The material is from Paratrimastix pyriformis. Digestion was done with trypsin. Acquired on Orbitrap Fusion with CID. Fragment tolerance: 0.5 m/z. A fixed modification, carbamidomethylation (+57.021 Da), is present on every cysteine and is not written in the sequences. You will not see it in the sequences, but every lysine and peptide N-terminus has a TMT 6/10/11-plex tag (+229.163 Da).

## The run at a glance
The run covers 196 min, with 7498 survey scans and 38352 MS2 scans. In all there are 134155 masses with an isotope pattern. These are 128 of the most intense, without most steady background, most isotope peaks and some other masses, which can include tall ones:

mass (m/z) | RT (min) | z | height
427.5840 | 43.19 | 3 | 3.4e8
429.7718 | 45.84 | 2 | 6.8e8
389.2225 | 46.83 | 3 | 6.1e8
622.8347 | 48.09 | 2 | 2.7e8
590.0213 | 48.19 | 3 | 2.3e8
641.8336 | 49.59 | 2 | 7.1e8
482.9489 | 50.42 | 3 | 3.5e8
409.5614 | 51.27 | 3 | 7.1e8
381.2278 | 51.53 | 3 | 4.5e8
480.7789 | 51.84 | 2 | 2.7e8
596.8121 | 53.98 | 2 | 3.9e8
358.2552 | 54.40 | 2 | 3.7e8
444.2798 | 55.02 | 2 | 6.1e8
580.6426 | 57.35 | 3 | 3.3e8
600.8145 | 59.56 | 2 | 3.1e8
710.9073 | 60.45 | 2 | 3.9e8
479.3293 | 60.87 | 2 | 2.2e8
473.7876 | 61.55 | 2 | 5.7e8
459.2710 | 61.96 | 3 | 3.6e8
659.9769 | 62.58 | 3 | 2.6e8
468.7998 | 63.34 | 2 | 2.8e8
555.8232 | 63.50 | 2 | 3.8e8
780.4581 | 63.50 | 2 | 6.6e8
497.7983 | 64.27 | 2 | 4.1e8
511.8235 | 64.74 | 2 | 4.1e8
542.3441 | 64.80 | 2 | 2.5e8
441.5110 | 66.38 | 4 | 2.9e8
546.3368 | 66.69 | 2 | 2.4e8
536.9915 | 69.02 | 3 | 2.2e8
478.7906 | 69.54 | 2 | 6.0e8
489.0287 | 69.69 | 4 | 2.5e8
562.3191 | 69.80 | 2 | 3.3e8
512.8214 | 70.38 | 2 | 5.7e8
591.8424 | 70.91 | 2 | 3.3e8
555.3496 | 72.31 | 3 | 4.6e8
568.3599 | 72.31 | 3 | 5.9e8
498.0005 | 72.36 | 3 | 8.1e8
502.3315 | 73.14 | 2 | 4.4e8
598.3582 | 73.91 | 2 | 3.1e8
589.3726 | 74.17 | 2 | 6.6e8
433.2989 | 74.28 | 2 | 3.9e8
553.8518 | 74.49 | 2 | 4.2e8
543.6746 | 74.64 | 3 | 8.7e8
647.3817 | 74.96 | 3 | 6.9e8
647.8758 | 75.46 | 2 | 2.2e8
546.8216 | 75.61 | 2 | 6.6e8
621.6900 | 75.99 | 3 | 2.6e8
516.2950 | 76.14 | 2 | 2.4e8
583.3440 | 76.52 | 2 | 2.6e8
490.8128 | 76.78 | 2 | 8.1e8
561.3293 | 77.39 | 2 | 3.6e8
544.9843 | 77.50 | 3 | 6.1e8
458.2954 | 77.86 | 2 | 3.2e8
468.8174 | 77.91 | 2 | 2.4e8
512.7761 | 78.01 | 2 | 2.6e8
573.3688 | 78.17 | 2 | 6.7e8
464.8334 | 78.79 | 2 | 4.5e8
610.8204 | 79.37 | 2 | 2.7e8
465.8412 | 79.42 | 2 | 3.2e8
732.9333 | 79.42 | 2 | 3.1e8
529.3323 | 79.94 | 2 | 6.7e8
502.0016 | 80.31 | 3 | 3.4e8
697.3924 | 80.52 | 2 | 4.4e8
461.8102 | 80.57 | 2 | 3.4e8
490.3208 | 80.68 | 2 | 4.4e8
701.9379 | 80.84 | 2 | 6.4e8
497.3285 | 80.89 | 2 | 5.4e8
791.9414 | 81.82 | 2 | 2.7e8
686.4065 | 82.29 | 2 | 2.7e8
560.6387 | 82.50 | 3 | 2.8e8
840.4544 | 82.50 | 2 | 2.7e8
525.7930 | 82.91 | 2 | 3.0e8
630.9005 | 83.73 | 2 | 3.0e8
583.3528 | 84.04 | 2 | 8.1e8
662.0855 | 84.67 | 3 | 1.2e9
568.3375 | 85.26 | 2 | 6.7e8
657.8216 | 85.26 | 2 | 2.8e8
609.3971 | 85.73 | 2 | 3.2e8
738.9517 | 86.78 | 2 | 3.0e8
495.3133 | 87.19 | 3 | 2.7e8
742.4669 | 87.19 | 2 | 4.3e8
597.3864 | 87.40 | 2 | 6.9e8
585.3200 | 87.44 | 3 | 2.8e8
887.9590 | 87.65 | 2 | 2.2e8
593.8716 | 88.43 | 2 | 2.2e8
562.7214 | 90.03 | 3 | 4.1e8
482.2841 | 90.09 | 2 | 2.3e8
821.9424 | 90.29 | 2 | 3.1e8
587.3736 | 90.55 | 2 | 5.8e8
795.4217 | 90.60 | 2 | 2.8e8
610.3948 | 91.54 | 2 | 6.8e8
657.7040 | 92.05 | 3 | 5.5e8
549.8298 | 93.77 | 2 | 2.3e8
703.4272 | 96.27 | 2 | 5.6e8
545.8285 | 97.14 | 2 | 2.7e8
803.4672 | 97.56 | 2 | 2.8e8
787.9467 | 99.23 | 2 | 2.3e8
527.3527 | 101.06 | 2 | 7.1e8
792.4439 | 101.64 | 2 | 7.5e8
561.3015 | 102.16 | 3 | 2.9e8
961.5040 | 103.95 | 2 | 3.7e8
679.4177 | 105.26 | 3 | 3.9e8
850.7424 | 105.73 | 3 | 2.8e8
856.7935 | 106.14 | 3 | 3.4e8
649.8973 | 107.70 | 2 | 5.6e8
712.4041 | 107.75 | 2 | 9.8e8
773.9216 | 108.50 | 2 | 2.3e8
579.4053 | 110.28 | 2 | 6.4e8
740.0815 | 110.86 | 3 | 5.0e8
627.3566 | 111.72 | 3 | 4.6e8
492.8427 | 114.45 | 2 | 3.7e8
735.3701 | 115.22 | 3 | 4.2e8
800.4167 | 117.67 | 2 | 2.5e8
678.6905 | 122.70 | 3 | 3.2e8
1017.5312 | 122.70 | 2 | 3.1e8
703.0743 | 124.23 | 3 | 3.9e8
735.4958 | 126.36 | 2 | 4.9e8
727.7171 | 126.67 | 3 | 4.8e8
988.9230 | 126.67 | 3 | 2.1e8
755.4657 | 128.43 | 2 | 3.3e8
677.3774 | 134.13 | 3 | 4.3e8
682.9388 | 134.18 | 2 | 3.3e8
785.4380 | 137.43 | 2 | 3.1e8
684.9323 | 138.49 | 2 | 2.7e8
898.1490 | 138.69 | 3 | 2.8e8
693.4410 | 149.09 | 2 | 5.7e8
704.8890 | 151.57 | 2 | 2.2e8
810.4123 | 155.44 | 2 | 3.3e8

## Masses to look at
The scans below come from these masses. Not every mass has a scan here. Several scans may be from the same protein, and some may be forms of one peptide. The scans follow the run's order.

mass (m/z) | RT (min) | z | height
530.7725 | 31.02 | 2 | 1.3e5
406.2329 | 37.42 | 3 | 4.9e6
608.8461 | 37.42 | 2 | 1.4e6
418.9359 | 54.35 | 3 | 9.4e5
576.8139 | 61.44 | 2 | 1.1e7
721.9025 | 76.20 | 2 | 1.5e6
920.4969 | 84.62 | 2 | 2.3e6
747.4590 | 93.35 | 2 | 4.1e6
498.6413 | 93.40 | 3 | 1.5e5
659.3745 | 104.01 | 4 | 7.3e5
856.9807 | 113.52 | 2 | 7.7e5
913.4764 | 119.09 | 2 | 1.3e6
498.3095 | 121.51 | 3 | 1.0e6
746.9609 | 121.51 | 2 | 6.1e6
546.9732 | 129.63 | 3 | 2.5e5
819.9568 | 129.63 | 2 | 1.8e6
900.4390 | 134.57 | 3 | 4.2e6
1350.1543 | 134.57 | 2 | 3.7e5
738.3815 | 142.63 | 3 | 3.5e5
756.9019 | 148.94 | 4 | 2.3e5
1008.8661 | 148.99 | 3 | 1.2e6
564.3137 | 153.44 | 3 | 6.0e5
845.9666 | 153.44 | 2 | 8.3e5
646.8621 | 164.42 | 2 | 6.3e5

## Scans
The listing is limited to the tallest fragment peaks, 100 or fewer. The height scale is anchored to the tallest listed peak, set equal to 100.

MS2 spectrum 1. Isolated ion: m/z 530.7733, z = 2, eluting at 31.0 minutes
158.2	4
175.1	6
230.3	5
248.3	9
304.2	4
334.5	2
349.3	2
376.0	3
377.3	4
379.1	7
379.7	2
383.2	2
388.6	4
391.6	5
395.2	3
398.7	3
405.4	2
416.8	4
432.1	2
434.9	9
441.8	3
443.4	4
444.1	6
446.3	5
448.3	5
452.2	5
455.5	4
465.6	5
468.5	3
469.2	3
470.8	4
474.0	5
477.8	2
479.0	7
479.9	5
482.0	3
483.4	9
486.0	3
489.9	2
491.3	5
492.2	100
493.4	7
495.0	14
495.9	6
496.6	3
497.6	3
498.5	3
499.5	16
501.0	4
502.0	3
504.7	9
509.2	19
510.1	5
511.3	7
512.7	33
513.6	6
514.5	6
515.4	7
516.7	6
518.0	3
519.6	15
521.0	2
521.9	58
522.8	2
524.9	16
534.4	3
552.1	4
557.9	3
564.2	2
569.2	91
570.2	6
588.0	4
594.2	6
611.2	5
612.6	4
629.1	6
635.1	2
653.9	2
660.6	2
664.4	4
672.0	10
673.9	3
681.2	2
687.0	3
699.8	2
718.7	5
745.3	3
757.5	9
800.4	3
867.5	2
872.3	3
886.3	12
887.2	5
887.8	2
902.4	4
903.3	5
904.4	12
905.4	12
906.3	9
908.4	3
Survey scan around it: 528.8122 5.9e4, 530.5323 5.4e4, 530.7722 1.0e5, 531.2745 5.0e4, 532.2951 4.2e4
Interpretation: no reliable match

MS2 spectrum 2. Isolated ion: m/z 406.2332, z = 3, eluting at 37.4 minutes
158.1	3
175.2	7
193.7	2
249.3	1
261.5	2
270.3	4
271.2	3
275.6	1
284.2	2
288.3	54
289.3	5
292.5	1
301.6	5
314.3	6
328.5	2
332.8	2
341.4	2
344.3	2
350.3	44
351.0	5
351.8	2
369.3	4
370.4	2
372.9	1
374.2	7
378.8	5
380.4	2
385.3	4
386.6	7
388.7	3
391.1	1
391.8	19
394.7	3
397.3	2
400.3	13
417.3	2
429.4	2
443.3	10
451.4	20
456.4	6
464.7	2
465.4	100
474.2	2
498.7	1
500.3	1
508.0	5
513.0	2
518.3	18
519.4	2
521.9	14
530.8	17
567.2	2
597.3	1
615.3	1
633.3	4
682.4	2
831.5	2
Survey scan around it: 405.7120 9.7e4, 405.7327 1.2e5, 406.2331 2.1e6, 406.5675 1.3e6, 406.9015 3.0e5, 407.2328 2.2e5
Interpretation: RPTDTELR (near certain)
Identified fragments: {"158.1": "y1-NH3", "175.2": "y1", "270.3": "y2-H2O", "288.3": "y2", "350.3": "b4++", "391.8": "b5-H2O++", "417.3": "y3", "465.4": "b6++", "518.3": "y4", "519.4": "y4 13C", "521.9": "b7++", "633.3": "y5", "831.5": "y7"}

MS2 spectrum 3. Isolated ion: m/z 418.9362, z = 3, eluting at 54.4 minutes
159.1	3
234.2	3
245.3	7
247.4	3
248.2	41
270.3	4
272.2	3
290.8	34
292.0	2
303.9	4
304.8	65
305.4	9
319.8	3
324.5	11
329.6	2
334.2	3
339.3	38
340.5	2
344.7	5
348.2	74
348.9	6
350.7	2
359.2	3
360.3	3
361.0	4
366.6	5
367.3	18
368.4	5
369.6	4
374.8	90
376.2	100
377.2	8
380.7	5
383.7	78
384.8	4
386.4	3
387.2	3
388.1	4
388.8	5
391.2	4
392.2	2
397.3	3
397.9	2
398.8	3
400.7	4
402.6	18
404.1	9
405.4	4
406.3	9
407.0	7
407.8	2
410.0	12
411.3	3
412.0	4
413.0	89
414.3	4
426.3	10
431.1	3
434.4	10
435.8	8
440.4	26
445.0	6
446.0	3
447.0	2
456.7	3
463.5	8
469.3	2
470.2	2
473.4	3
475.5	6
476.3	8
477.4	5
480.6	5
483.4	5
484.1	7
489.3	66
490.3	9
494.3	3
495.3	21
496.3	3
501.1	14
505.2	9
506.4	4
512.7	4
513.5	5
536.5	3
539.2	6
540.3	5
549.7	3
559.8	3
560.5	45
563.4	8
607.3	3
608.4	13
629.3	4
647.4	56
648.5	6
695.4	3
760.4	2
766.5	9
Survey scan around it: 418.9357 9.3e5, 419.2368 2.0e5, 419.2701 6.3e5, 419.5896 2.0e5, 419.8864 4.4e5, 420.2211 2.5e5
Interpretation: HQLSALK (near certain)
Identified fragments: {"248.2": "b2++", "304.8": "b3++", "324.5": "y4++", "339.3": "a1 or b4-H2O++", "348.2": "b4++", "367.3": "b1", "368.4": "b1 13C", "374.8": "b5-H2O++", "376.2": "y1", "377.2": "y1 13C", "383.7": "b5++", "413.0": "precursor-H2O+++", "435.8": "y6-H2O++", "440.4": "b6++", "489.3": "y2", "490.3": "y2 13C", "495.3": "b2", "496.3": "b2 13C", "560.5": "y3", "608.4": "b3", "647.4": "y4", "648.5": "y4 13C", "695.4": "b4", "760.4": "y5", "766.5": "b5"}

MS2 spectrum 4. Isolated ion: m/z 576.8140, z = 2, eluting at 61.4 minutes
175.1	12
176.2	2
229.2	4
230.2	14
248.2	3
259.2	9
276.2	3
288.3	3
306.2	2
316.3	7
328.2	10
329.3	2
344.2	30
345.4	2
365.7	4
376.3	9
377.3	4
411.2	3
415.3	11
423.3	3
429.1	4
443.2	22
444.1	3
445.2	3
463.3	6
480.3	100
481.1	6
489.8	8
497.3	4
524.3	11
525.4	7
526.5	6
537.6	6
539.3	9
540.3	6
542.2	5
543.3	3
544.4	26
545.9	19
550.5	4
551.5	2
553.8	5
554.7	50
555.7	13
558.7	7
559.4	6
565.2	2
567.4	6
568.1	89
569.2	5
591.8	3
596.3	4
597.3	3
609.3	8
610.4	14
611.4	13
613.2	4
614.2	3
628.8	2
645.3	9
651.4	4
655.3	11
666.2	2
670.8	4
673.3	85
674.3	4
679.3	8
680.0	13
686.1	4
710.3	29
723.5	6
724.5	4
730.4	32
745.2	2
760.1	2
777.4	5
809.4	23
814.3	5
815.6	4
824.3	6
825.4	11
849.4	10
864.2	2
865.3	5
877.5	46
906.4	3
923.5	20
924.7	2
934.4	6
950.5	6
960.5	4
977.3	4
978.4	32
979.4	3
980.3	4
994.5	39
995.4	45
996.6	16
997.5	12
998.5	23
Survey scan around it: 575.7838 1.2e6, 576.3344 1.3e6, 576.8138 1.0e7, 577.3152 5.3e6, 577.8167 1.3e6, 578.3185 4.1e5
Interpretation: NVTEGFTR (near certain)
Identified fragments: {"175.1": "y1", "259.2": "y2-NH3", "276.2": "y2", "344.2": "b1", "415.3": "a2", "423.3": "y3", "443.2": "b2", "444.1": "b2 13C", "463.3": "y4-NH3", "480.3": "y4", "481.1": "y4 13C", "544.4": "b3", "568.1": "precursor-H2O++", "609.3": "y5", "655.3": "b4-H2O", "673.3": "b4", "674.3": "b4 13C", "710.3": "y6", "730.4": "b5", "809.4": "y7", "849.4": "a6", "877.5": "b6", "960.5": "b7-H2O", "978.4": "b7", "979.4": "b7 13C"}

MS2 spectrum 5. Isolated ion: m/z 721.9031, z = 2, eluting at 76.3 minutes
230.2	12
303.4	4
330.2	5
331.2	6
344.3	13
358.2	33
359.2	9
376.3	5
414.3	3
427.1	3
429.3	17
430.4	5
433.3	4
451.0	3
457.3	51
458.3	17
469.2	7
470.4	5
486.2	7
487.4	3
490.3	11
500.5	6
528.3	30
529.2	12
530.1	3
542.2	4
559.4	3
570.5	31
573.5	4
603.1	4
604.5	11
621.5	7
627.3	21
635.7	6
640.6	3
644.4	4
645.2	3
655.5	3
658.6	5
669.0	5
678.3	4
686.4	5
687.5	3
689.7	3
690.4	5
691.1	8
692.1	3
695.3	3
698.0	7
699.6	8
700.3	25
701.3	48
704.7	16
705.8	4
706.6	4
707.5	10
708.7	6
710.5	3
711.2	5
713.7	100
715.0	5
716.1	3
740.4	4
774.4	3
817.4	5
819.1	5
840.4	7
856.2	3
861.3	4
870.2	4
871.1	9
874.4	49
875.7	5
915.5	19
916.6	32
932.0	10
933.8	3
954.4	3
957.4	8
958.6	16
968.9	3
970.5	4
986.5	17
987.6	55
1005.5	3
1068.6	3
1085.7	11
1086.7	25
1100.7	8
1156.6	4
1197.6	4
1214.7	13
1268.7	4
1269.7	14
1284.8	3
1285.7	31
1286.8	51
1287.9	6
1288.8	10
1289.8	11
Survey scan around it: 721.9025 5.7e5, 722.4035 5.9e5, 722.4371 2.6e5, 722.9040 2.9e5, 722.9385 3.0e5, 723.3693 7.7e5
Interpretation: QVAPNMSPTLR (likely)
Identified fragments: {"330.2": "a1", "358.2": "b1", "359.2": "b1 13C", "429.3": "a2", "457.3": "b2", "458.3": "b2 13C", "469.2": "y4-NH3", "486.2": "y4", "528.3": "b3", "529.2": "b3 13C", "686.4": "y6-H2O", "915.5": "y8", "957.4": "b7", "986.5": "y9", "1068.6": "y10-NH3", "1085.7": "y10", "1268.7": "b10"}

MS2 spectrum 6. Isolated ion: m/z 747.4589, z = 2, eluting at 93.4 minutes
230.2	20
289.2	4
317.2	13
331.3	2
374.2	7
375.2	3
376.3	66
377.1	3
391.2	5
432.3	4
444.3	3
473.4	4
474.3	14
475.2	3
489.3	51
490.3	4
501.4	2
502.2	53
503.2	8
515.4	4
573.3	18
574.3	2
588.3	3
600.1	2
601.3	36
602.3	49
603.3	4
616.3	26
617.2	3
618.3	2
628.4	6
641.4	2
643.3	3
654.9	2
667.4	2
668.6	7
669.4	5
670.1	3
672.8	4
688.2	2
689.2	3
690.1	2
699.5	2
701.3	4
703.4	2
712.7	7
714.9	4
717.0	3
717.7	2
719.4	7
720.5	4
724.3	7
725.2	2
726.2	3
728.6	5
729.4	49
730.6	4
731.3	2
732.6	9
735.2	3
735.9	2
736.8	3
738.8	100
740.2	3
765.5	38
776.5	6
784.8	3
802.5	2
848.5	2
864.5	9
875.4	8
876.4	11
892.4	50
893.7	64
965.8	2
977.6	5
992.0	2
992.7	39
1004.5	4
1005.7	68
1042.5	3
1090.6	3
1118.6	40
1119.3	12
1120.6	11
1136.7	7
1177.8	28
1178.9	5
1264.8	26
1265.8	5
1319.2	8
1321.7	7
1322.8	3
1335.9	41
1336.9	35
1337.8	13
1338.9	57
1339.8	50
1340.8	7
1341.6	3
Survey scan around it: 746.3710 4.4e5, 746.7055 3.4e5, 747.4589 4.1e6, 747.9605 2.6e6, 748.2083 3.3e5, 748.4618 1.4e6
Interpretation: SGQVQYLLK (near certain)
Identified fragments: {"289.2": "a1", "317.2": "b1", "374.2": "b2", "376.3": "y1", "377.1": "y1 13C", "474.3": "a3", "489.3": "y2", "490.3": "y2 13C", "502.2": "b3", "503.2": "b3 13C", "573.3": "a4", "601.3": "b4", "602.3": "y3", "603.3": "y3 13C", "729.4": "b5", "730.6": "b5 13C", "738.8": "precursor-H2O++", "765.5": "y4", "864.5": "a6", "875.4": "b6-NH3", "876.4": "y5-NH3", "892.4": "b6", "893.7": "y5", "977.6": "a7", "992.7": "y6", "1090.6": "a8", "1118.6": "b8", "1120.6": "y7", "1177.8": "y8", "1178.9": "y8 13C"}

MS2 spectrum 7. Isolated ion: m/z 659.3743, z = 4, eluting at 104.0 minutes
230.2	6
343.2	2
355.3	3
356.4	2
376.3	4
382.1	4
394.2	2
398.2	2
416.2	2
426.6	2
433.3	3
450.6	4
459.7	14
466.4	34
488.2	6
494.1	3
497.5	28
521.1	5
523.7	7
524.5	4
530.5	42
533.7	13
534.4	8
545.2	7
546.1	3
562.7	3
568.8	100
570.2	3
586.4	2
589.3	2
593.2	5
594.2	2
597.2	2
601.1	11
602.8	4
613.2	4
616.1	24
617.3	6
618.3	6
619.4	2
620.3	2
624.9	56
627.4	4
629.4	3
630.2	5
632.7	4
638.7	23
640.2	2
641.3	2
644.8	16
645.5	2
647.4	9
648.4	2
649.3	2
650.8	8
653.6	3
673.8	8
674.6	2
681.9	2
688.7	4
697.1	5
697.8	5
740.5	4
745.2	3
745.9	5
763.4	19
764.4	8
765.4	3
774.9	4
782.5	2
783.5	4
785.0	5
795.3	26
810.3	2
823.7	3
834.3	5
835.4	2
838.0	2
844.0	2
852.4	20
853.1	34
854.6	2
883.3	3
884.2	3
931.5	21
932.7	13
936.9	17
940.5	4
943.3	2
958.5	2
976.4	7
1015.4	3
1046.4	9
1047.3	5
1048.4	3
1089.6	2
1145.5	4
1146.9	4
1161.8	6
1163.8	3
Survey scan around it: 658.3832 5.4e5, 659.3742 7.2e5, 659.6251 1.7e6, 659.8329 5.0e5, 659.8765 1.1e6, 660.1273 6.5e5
Interpretation: DNLHKPNVLVDPAFAEQLR (near certain)
Identified fragments: {"416.2": "y3", "466.4": "y8++", "497.5": "b9+++", "530.5": "b10+++", "533.7": "b5++", "545.2": "y4", "568.8": "b11+++", "601.1": "b12+++", "616.1": "y5", "624.9": "b13+++", "763.4": "y6", "764.4": "y6 13C", "795.3": "b10++", "852.4": "b11++", "931.5": "y8", "932.7": "y8 13C", "936.9": "b13++", "1046.4": "y9", "1047.3": "y9 13C", "1163.8": "b6"}

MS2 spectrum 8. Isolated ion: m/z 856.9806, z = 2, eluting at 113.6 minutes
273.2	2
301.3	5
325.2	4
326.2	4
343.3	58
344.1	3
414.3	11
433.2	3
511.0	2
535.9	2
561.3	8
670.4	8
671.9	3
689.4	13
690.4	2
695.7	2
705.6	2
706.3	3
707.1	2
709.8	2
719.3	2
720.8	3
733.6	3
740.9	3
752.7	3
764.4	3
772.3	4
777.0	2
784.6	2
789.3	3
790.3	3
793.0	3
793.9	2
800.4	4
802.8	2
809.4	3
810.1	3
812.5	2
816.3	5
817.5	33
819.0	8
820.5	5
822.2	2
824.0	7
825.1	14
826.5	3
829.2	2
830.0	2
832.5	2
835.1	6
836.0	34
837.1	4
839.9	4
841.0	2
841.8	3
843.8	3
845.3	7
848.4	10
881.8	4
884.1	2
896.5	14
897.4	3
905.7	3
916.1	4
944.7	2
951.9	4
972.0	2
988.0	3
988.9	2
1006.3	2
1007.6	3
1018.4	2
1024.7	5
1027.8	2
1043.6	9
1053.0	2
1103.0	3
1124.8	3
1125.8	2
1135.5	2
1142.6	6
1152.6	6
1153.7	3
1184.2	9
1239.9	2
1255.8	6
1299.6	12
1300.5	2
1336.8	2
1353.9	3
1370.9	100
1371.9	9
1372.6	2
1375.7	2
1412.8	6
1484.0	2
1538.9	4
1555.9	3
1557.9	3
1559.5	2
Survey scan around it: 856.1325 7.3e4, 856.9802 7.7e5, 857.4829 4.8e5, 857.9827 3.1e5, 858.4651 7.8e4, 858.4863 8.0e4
Interpretation: ALFQQPEVLDPAR (near certain)
Identified fragments: {"273.2": "a1", "301.3": "b1", "325.2": "y3-H2O", "326.2": "y3-NH3", "343.3": "y3", "414.3": "b2", "561.3": "b3", "670.4": "y6", "689.4": "b4", "690.4": "b4 13C", "800.4": "b5-NH3", "817.5": "b5", "896.5": "y8", "897.4": "y8 13C", "1043.6": "b7", "1142.6": "b8", "1152.6": "y10", "1153.7": "y10 13C", "1255.8": "b9", "1299.6": "y11", "1300.5": "y11 13C", "1370.9": "b10", "1371.9": "b10 13C", "1412.8": "y12", "1538.9": "b12"}

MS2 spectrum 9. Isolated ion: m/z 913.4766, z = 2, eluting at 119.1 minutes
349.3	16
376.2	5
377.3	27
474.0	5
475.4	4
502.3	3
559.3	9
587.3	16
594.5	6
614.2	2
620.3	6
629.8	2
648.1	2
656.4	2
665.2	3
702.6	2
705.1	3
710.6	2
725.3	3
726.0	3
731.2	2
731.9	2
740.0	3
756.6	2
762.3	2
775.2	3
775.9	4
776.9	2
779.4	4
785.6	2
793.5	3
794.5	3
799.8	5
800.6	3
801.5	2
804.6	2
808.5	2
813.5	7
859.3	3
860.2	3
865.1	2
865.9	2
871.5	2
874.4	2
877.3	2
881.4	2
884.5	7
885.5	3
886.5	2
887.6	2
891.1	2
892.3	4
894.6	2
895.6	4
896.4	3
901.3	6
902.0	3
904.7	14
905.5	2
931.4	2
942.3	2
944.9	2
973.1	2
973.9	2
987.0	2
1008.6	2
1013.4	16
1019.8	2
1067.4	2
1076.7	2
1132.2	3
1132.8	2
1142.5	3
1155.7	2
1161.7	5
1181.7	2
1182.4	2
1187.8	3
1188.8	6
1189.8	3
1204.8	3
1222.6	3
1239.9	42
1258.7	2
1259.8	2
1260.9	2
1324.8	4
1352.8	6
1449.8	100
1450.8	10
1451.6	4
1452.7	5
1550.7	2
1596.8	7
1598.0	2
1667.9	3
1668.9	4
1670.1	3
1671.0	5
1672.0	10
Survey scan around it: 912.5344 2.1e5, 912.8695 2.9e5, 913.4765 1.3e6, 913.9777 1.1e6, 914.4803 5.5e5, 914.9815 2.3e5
Interpretation: FPLPESFNYQQAR (near certain)
Identified fragments: {"349.3": "a1", "377.3": "b1", "502.3": "y4", "559.3": "a3", "587.3": "b3", "665.2": "y5", "779.4": "y6", "813.5": "b5", "904.7": "precursor-H2O++", "1013.4": "y8", "1142.5": "y9", "1161.7": "b8", "1222.6": "y10-NH3", "1239.9": "y10", "1324.8": "b9", "1352.8": "y11", "1449.8": "y12", "1450.8": "y12 13C", "1452.7": "b10"}

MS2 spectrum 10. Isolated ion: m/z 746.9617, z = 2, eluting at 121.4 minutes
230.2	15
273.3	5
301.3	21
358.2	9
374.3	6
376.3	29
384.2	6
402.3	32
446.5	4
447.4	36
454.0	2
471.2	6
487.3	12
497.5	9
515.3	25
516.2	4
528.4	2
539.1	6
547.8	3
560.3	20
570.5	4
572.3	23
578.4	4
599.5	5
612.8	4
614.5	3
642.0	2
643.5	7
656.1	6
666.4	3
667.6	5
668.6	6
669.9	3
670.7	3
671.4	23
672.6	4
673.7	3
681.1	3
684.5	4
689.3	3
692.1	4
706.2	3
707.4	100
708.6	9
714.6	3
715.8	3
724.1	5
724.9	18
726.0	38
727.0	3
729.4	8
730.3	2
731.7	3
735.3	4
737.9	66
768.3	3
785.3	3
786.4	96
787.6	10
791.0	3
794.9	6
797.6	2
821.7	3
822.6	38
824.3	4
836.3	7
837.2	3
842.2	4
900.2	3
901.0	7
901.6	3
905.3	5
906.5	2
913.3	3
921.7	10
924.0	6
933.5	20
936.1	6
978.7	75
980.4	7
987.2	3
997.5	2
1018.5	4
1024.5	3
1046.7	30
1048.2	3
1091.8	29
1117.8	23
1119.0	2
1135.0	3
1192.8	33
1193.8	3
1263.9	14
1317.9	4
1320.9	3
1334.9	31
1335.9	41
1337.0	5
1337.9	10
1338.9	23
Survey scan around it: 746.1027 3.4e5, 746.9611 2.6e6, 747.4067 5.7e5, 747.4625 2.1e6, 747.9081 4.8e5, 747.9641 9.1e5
Interpretation: ATIGVDFLAK (near certain)
Identified fragments: {"273.3": "a1", "301.3": "b1", "358.2": "y1-H2O", "374.3": "a2", "376.3": "y1", "384.2": "b2-H2O", "402.3": "b2", "447.4": "y2", "487.3": "a3", "497.5": "b3-H2O", "515.3": "b3", "516.2": "b3 13C", "560.3": "y3", "572.3": "b4", "671.4": "b5", "672.6": "b5 13C", "707.4": "y4", "708.6": "y4 13C", "737.9": "precursor-H2O++", "786.4": "b6", "822.6": "y5", "921.7": "y6", "933.5": "b7", "978.7": "y7", "1046.7": "b8", "1091.8": "y8", "1117.8": "b9", "1192.8": "y9", "1193.8": "y9 13C"}

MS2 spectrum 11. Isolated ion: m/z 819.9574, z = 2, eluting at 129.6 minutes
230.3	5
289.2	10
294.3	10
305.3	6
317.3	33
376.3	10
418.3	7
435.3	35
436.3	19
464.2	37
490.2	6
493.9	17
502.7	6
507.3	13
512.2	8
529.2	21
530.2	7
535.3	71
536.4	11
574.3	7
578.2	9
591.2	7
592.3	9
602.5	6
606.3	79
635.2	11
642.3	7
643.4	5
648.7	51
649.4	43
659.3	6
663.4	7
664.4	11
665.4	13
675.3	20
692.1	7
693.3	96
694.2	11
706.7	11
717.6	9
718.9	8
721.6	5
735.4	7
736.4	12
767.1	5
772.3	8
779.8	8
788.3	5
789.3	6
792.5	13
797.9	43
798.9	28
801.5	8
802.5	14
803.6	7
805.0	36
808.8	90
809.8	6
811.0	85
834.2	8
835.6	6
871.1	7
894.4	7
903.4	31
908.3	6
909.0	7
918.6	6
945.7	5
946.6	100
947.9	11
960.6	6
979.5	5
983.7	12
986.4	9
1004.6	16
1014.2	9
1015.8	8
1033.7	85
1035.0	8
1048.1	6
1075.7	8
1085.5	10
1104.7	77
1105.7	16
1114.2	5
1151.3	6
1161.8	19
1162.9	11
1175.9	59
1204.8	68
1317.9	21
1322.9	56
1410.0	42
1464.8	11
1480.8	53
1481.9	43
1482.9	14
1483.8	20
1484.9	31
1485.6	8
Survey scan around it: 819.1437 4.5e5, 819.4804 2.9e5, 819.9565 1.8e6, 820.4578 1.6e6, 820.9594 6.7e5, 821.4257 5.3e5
Interpretation: SFAASPLTAEIFR (near certain)
Identified fragments: {"289.2": "a1", "305.3": "y2-NH3", "317.3": "b1", "418.3": "y3-NH3", "435.3": "y3", "464.2": "b2", "507.3": "a3", "535.3": "b3", "536.4": "b3 13C", "606.3": "b4", "635.2": "y5", "665.4": "a5", "675.3": "b5-H2O", "693.3": "b5", "694.2": "b5 13C", "736.4": "y6", "811.0": "precursor-H2O++", "903.4": "b7", "946.6": "y8", "1004.6": "b8", "1033.7": "y9", "1075.7": "b9", "1104.7": "y10", "1105.7": "y10 13C", "1175.9": "y11", "1204.8": "b10", "1317.9": "b11", "1322.9": "y12", "1464.8": "b12"}

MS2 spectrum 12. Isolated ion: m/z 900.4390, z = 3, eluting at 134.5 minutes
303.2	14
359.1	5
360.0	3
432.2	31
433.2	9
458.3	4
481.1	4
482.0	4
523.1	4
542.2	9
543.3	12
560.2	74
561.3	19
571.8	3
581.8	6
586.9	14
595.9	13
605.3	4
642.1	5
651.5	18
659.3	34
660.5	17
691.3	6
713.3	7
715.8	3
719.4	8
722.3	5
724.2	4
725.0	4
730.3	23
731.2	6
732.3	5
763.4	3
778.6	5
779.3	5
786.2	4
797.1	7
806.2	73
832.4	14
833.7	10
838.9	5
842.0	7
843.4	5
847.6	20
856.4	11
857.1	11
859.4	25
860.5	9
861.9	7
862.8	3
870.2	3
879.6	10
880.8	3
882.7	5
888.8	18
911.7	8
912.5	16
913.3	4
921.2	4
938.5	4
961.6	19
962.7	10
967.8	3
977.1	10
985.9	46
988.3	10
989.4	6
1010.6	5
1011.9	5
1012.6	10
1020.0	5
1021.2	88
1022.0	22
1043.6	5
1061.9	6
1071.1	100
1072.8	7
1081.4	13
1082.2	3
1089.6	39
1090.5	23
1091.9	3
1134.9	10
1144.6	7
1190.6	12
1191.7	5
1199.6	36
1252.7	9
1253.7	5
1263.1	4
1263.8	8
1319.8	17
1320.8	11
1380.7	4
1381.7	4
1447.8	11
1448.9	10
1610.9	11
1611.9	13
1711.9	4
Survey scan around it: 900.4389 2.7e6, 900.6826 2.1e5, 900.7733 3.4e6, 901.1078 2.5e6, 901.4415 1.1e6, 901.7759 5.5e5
Interpretation: IDFNLEQTEQYTEEAVQEQR (near certain)
Identified fragments: {"303.2": "y2", "432.2": "y3", "433.2": "y3 13C", "458.3": "b2", "542.2": "y4-H2O", "543.3": "y4-NH3", "560.2": "y4", "561.3": "y4 13C", "595.9": "b8++", "605.3": "b3", "659.3": "y5", "660.5": "y5 13C", "719.4": "b4", "730.3": "y6", "731.2": "y6 13C", "806.2": "b11++ or y13++", "832.4": "b5", "847.6": "b12-H2O++", "856.4": "b12++", "859.4": "y7", "860.5": "y7 13C", "961.6": "b6", "962.7": "b6 13C", "985.9": "b14++", "988.3": "y8", "989.4": "y8 13C", "1021.2": "b15++", "1089.6": "y9 or b7", "1134.9": "b17++", "1190.6": "b8", "1191.7": "b8 13C", "1252.7": "y10", "1253.7": "y10 13C", "1263.1": "b19++", "1319.8": "b9", "1320.8": "b9 13C", "1380.7": "y11", "1381.7": "y11 13C", "1447.8": "b10", "1448.9": "b10 13C", "1610.9": "b11 or y13", "1711.9": "b12"}

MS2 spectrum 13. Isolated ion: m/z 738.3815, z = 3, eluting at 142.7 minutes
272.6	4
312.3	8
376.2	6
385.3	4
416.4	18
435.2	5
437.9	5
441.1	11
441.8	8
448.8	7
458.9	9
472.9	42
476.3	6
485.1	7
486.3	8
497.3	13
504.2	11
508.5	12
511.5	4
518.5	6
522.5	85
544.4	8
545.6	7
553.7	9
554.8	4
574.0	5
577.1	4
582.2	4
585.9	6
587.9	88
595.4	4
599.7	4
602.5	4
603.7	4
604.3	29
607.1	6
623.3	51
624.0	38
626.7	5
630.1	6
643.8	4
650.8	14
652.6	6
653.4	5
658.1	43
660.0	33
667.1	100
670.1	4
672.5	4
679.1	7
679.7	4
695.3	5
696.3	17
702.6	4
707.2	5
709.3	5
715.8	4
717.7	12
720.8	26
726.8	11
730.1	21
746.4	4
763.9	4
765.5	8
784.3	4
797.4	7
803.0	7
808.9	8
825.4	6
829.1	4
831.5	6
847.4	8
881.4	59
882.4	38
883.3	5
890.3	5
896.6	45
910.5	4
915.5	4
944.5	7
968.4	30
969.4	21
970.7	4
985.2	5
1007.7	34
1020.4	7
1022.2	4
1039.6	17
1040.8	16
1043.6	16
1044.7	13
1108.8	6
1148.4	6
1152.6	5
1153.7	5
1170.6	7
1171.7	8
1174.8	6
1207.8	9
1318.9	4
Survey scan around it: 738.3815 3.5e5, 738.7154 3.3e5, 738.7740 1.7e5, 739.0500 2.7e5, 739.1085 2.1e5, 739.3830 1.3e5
Interpretation: HTFTDLVMASPADYFLR (near certain)
Identified fragments: {"416.4": "b5++", "435.2": "y3", "441.1": "y7++", "472.9": "b6++", "522.5": "b7++", "585.9": "y10++", "587.9": "b8++", "623.3": "b9++", "658.1": "b10-H2O++", "667.1": "b10++", "695.3": "y5-H2O", "696.3": "y5-NH3", "784.3": "y6", "831.5": "b5", "881.4": "y7", "882.4": "y7 13C", "944.5": "b6", "968.4": "y8", "969.4": "y8 13C", "1039.6": "y9", "1043.6": "b7", "1044.7": "b7 13C", "1170.6": "y10"}

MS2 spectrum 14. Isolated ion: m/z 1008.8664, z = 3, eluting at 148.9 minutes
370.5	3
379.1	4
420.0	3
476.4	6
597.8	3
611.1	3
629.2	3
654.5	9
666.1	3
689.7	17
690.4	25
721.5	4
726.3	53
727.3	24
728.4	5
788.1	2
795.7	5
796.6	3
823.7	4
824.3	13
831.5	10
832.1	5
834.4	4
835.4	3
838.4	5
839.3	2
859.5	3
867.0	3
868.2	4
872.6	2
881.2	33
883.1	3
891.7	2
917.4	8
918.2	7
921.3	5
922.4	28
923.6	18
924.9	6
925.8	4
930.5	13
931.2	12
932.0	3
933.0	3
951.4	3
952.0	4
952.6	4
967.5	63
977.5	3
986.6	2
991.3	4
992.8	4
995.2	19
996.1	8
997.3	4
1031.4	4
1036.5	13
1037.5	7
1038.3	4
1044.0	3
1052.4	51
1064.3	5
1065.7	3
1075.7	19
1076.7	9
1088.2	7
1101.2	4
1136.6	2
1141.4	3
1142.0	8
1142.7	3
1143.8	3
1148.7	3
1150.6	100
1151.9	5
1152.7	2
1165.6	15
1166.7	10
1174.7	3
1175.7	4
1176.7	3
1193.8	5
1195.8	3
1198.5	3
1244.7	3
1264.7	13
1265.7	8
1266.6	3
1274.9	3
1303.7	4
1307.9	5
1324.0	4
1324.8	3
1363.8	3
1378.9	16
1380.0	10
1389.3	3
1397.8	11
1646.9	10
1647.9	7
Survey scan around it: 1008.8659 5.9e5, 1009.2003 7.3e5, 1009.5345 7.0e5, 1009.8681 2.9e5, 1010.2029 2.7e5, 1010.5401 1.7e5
Interpretation: HLMQVILENAPDAVVENPVPSYFGR (near certain)
Identified fragments: {"654.5": "b9++", "726.3": "y6", "727.3": "y6 13C", "824.3": "y15++", "831.5": "b13++", "859.5": "y16++", "881.2": "b14++", "922.4": "y8", "930.5": "b15++", "995.2": "b16++", "1036.5": "y9", "1052.4": "b17++", "1143.8": "y21++", "1150.6": "b19++", "1165.6": "y10", "1166.7": "y10 13C", "1175.7": "b8-H2O", "1193.8": "b8", "1264.7": "y11", "1265.7": "y11 13C", "1363.8": "y12", "1378.9": "b10", "1380.0": "b10 13C", "1646.9": "y15", "1647.9": "y15 13C"}

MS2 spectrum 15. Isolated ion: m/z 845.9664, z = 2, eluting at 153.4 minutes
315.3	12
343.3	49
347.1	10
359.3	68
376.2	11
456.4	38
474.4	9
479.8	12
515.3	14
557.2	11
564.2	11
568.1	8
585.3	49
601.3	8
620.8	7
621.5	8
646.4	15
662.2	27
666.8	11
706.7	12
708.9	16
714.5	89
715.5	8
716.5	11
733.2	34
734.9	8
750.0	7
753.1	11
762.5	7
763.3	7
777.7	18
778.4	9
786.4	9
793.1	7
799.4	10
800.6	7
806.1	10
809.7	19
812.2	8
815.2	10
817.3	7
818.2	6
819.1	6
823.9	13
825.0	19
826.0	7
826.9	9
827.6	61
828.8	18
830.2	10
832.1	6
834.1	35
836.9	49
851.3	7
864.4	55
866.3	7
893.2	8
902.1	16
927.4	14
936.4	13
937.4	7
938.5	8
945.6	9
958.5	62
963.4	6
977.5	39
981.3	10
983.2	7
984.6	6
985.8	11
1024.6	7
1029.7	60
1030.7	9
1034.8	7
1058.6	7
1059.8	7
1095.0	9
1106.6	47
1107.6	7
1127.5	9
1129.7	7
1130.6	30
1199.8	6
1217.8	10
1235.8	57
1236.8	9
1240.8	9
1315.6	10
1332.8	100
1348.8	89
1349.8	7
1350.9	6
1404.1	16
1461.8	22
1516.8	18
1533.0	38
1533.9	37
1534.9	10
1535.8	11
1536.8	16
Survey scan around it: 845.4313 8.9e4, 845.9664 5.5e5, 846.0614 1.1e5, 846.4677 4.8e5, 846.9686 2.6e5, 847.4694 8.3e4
Interpretation: LLEEIMATSDALR (near certain)
Identified fragments: {"315.3": "a1", "343.3": "b1", "359.3": "y3", "456.4": "b2", "474.4": "y4", "585.3": "b3", "662.2": "y6", "714.5": "b4", "715.5": "b4 13C", "733.2": "y7", "799.4": "a5", "809.7": "b5-H2O", "827.6": "b5", "836.9": "precursor-H2O++", "864.4": "y8", "958.5": "b6", "977.5": "y9", "1029.7": "b7", "1030.7": "b7 13C", "1106.6": "y10", "1107.6": "y10 13C", "1130.6": "b8", "1199.8": "b9-H2O", "1217.8": "b9", "1235.8": "y11", "1236.8": "y11 13C", "1332.8": "b10", "1348.8": "y12", "1349.8": "y12 13C", "1516.8": "b12"}

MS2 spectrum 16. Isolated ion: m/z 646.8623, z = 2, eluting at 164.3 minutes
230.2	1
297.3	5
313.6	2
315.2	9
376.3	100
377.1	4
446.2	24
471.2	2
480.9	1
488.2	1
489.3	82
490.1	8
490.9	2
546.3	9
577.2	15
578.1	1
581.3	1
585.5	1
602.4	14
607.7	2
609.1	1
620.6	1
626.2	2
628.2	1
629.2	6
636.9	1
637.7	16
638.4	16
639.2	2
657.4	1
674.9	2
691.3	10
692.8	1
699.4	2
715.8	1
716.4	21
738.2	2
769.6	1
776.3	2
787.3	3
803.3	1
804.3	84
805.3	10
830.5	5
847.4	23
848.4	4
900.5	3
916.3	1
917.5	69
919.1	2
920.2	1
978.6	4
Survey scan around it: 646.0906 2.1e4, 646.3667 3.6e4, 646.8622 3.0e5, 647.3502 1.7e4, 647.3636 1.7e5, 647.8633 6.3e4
Interpretation: unassigned

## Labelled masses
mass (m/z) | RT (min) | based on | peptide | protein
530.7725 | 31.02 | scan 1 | unknown | -
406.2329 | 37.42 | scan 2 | RPTDTELR | Uncharacterized protein (A0ABQ8UR42)
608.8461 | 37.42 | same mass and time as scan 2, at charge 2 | RPTDTELR | Uncharacterized protein (A0ABQ8UR42)
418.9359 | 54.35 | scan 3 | HQLSALK | Syntaxin 16 (A0ABQ8UCJ2)
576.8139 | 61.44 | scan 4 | NVTEGFTR | Lightoid family protein (A0ABQ8UUV2)
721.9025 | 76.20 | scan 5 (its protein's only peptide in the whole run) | QVAPNMSPTLR (uncertain) | Membrane carrier 3 (B0F462), if the peptide is right (rests on one peptide)
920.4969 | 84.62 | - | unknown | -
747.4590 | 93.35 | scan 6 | SGQVQYLLK | Syntaxin 16 (A0ABQ8UCJ2)
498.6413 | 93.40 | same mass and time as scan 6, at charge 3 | SGQVQYLLK | Syntaxin 16 (A0ABQ8UCJ2)
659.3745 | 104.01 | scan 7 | DNLHKPNVLVDPAFAEQLR | Multidrug resistance-associated protein (A0ABQ8UKB0)
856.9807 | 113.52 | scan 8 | ALFQQPEVLDPAR | Flap endonuclease 1 (A0ABQ8UVE1)
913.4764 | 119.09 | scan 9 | FPLPESFNYQQAR | Flap endonuclease 1 (A0ABQ8UVE1)
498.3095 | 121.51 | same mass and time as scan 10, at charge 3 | ATIGVDFLAK | Lightoid family protein (A0ABQ8UUV2)
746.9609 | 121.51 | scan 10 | ATIGVDFLAK | Lightoid family protein (A0ABQ8UUV2)
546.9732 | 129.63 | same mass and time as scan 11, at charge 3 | SFAASPLTAEIFR | Uncharacterized protein (A0ABQ8UR42)
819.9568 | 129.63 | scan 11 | SFAASPLTAEIFR | Uncharacterized protein (A0ABQ8UR42)
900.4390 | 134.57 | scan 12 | IDFNLEQTEQYTEEAVQEQR | Syntaxin 16 (A0ABQ8UCJ2)
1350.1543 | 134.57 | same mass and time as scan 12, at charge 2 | IDFNLEQTEQYTEEAVQEQR | Syntaxin 16 (A0ABQ8UCJ2)
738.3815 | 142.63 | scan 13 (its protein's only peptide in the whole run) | HTFTDLVMASPADYFLR | Uncharacterized protein (A0ABQ8U0H6) (rests on one peptide)
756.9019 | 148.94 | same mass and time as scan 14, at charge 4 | HLMQVILENAPDAVVENPVPSYFGR | Flap endonuclease 1 (A0ABQ8UVE1)
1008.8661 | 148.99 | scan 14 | HLMQVILENAPDAVVENPVPSYFGR | Flap endonuclease 1 (A0ABQ8UVE1)
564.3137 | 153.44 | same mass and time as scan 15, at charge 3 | LLEEIMATSDALR | Lightoid family protein (A0ABQ8UUV2)
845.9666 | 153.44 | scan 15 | LLEEIMATSDALR | Lightoid family protein (A0ABQ8UUV2)
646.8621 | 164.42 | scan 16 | unknown | -

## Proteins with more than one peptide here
- Scans 2 and 11: 2 peptides of Uncharacterized protein (PAPYR_3561, A0ABQ8UR42). These scans cover residues 45-57 and 185-192 of its 353 residues.
- Scans 3, 6 and 12: 3 peptides of Syntaxin 16 (PAPYR_8240, A0ABQ8UCJ2). These scans cover residues 46-52, 79-87 and 553-572 of its 611 residues.
- Scans 4, 10 and 15: 3 peptides of Lightoid family protein (PAPYR_633, A0ABQ8UUV2). These scans cover residues 44-53 and 160-180 of its 215 residues.
- Scans 8, 9 and 14: 3 peptides of Flap endonuclease 1 (PAPYR_312, A0ABQ8UVE1). These scans cover residues 5-29 and 268-293 of its 416 residues.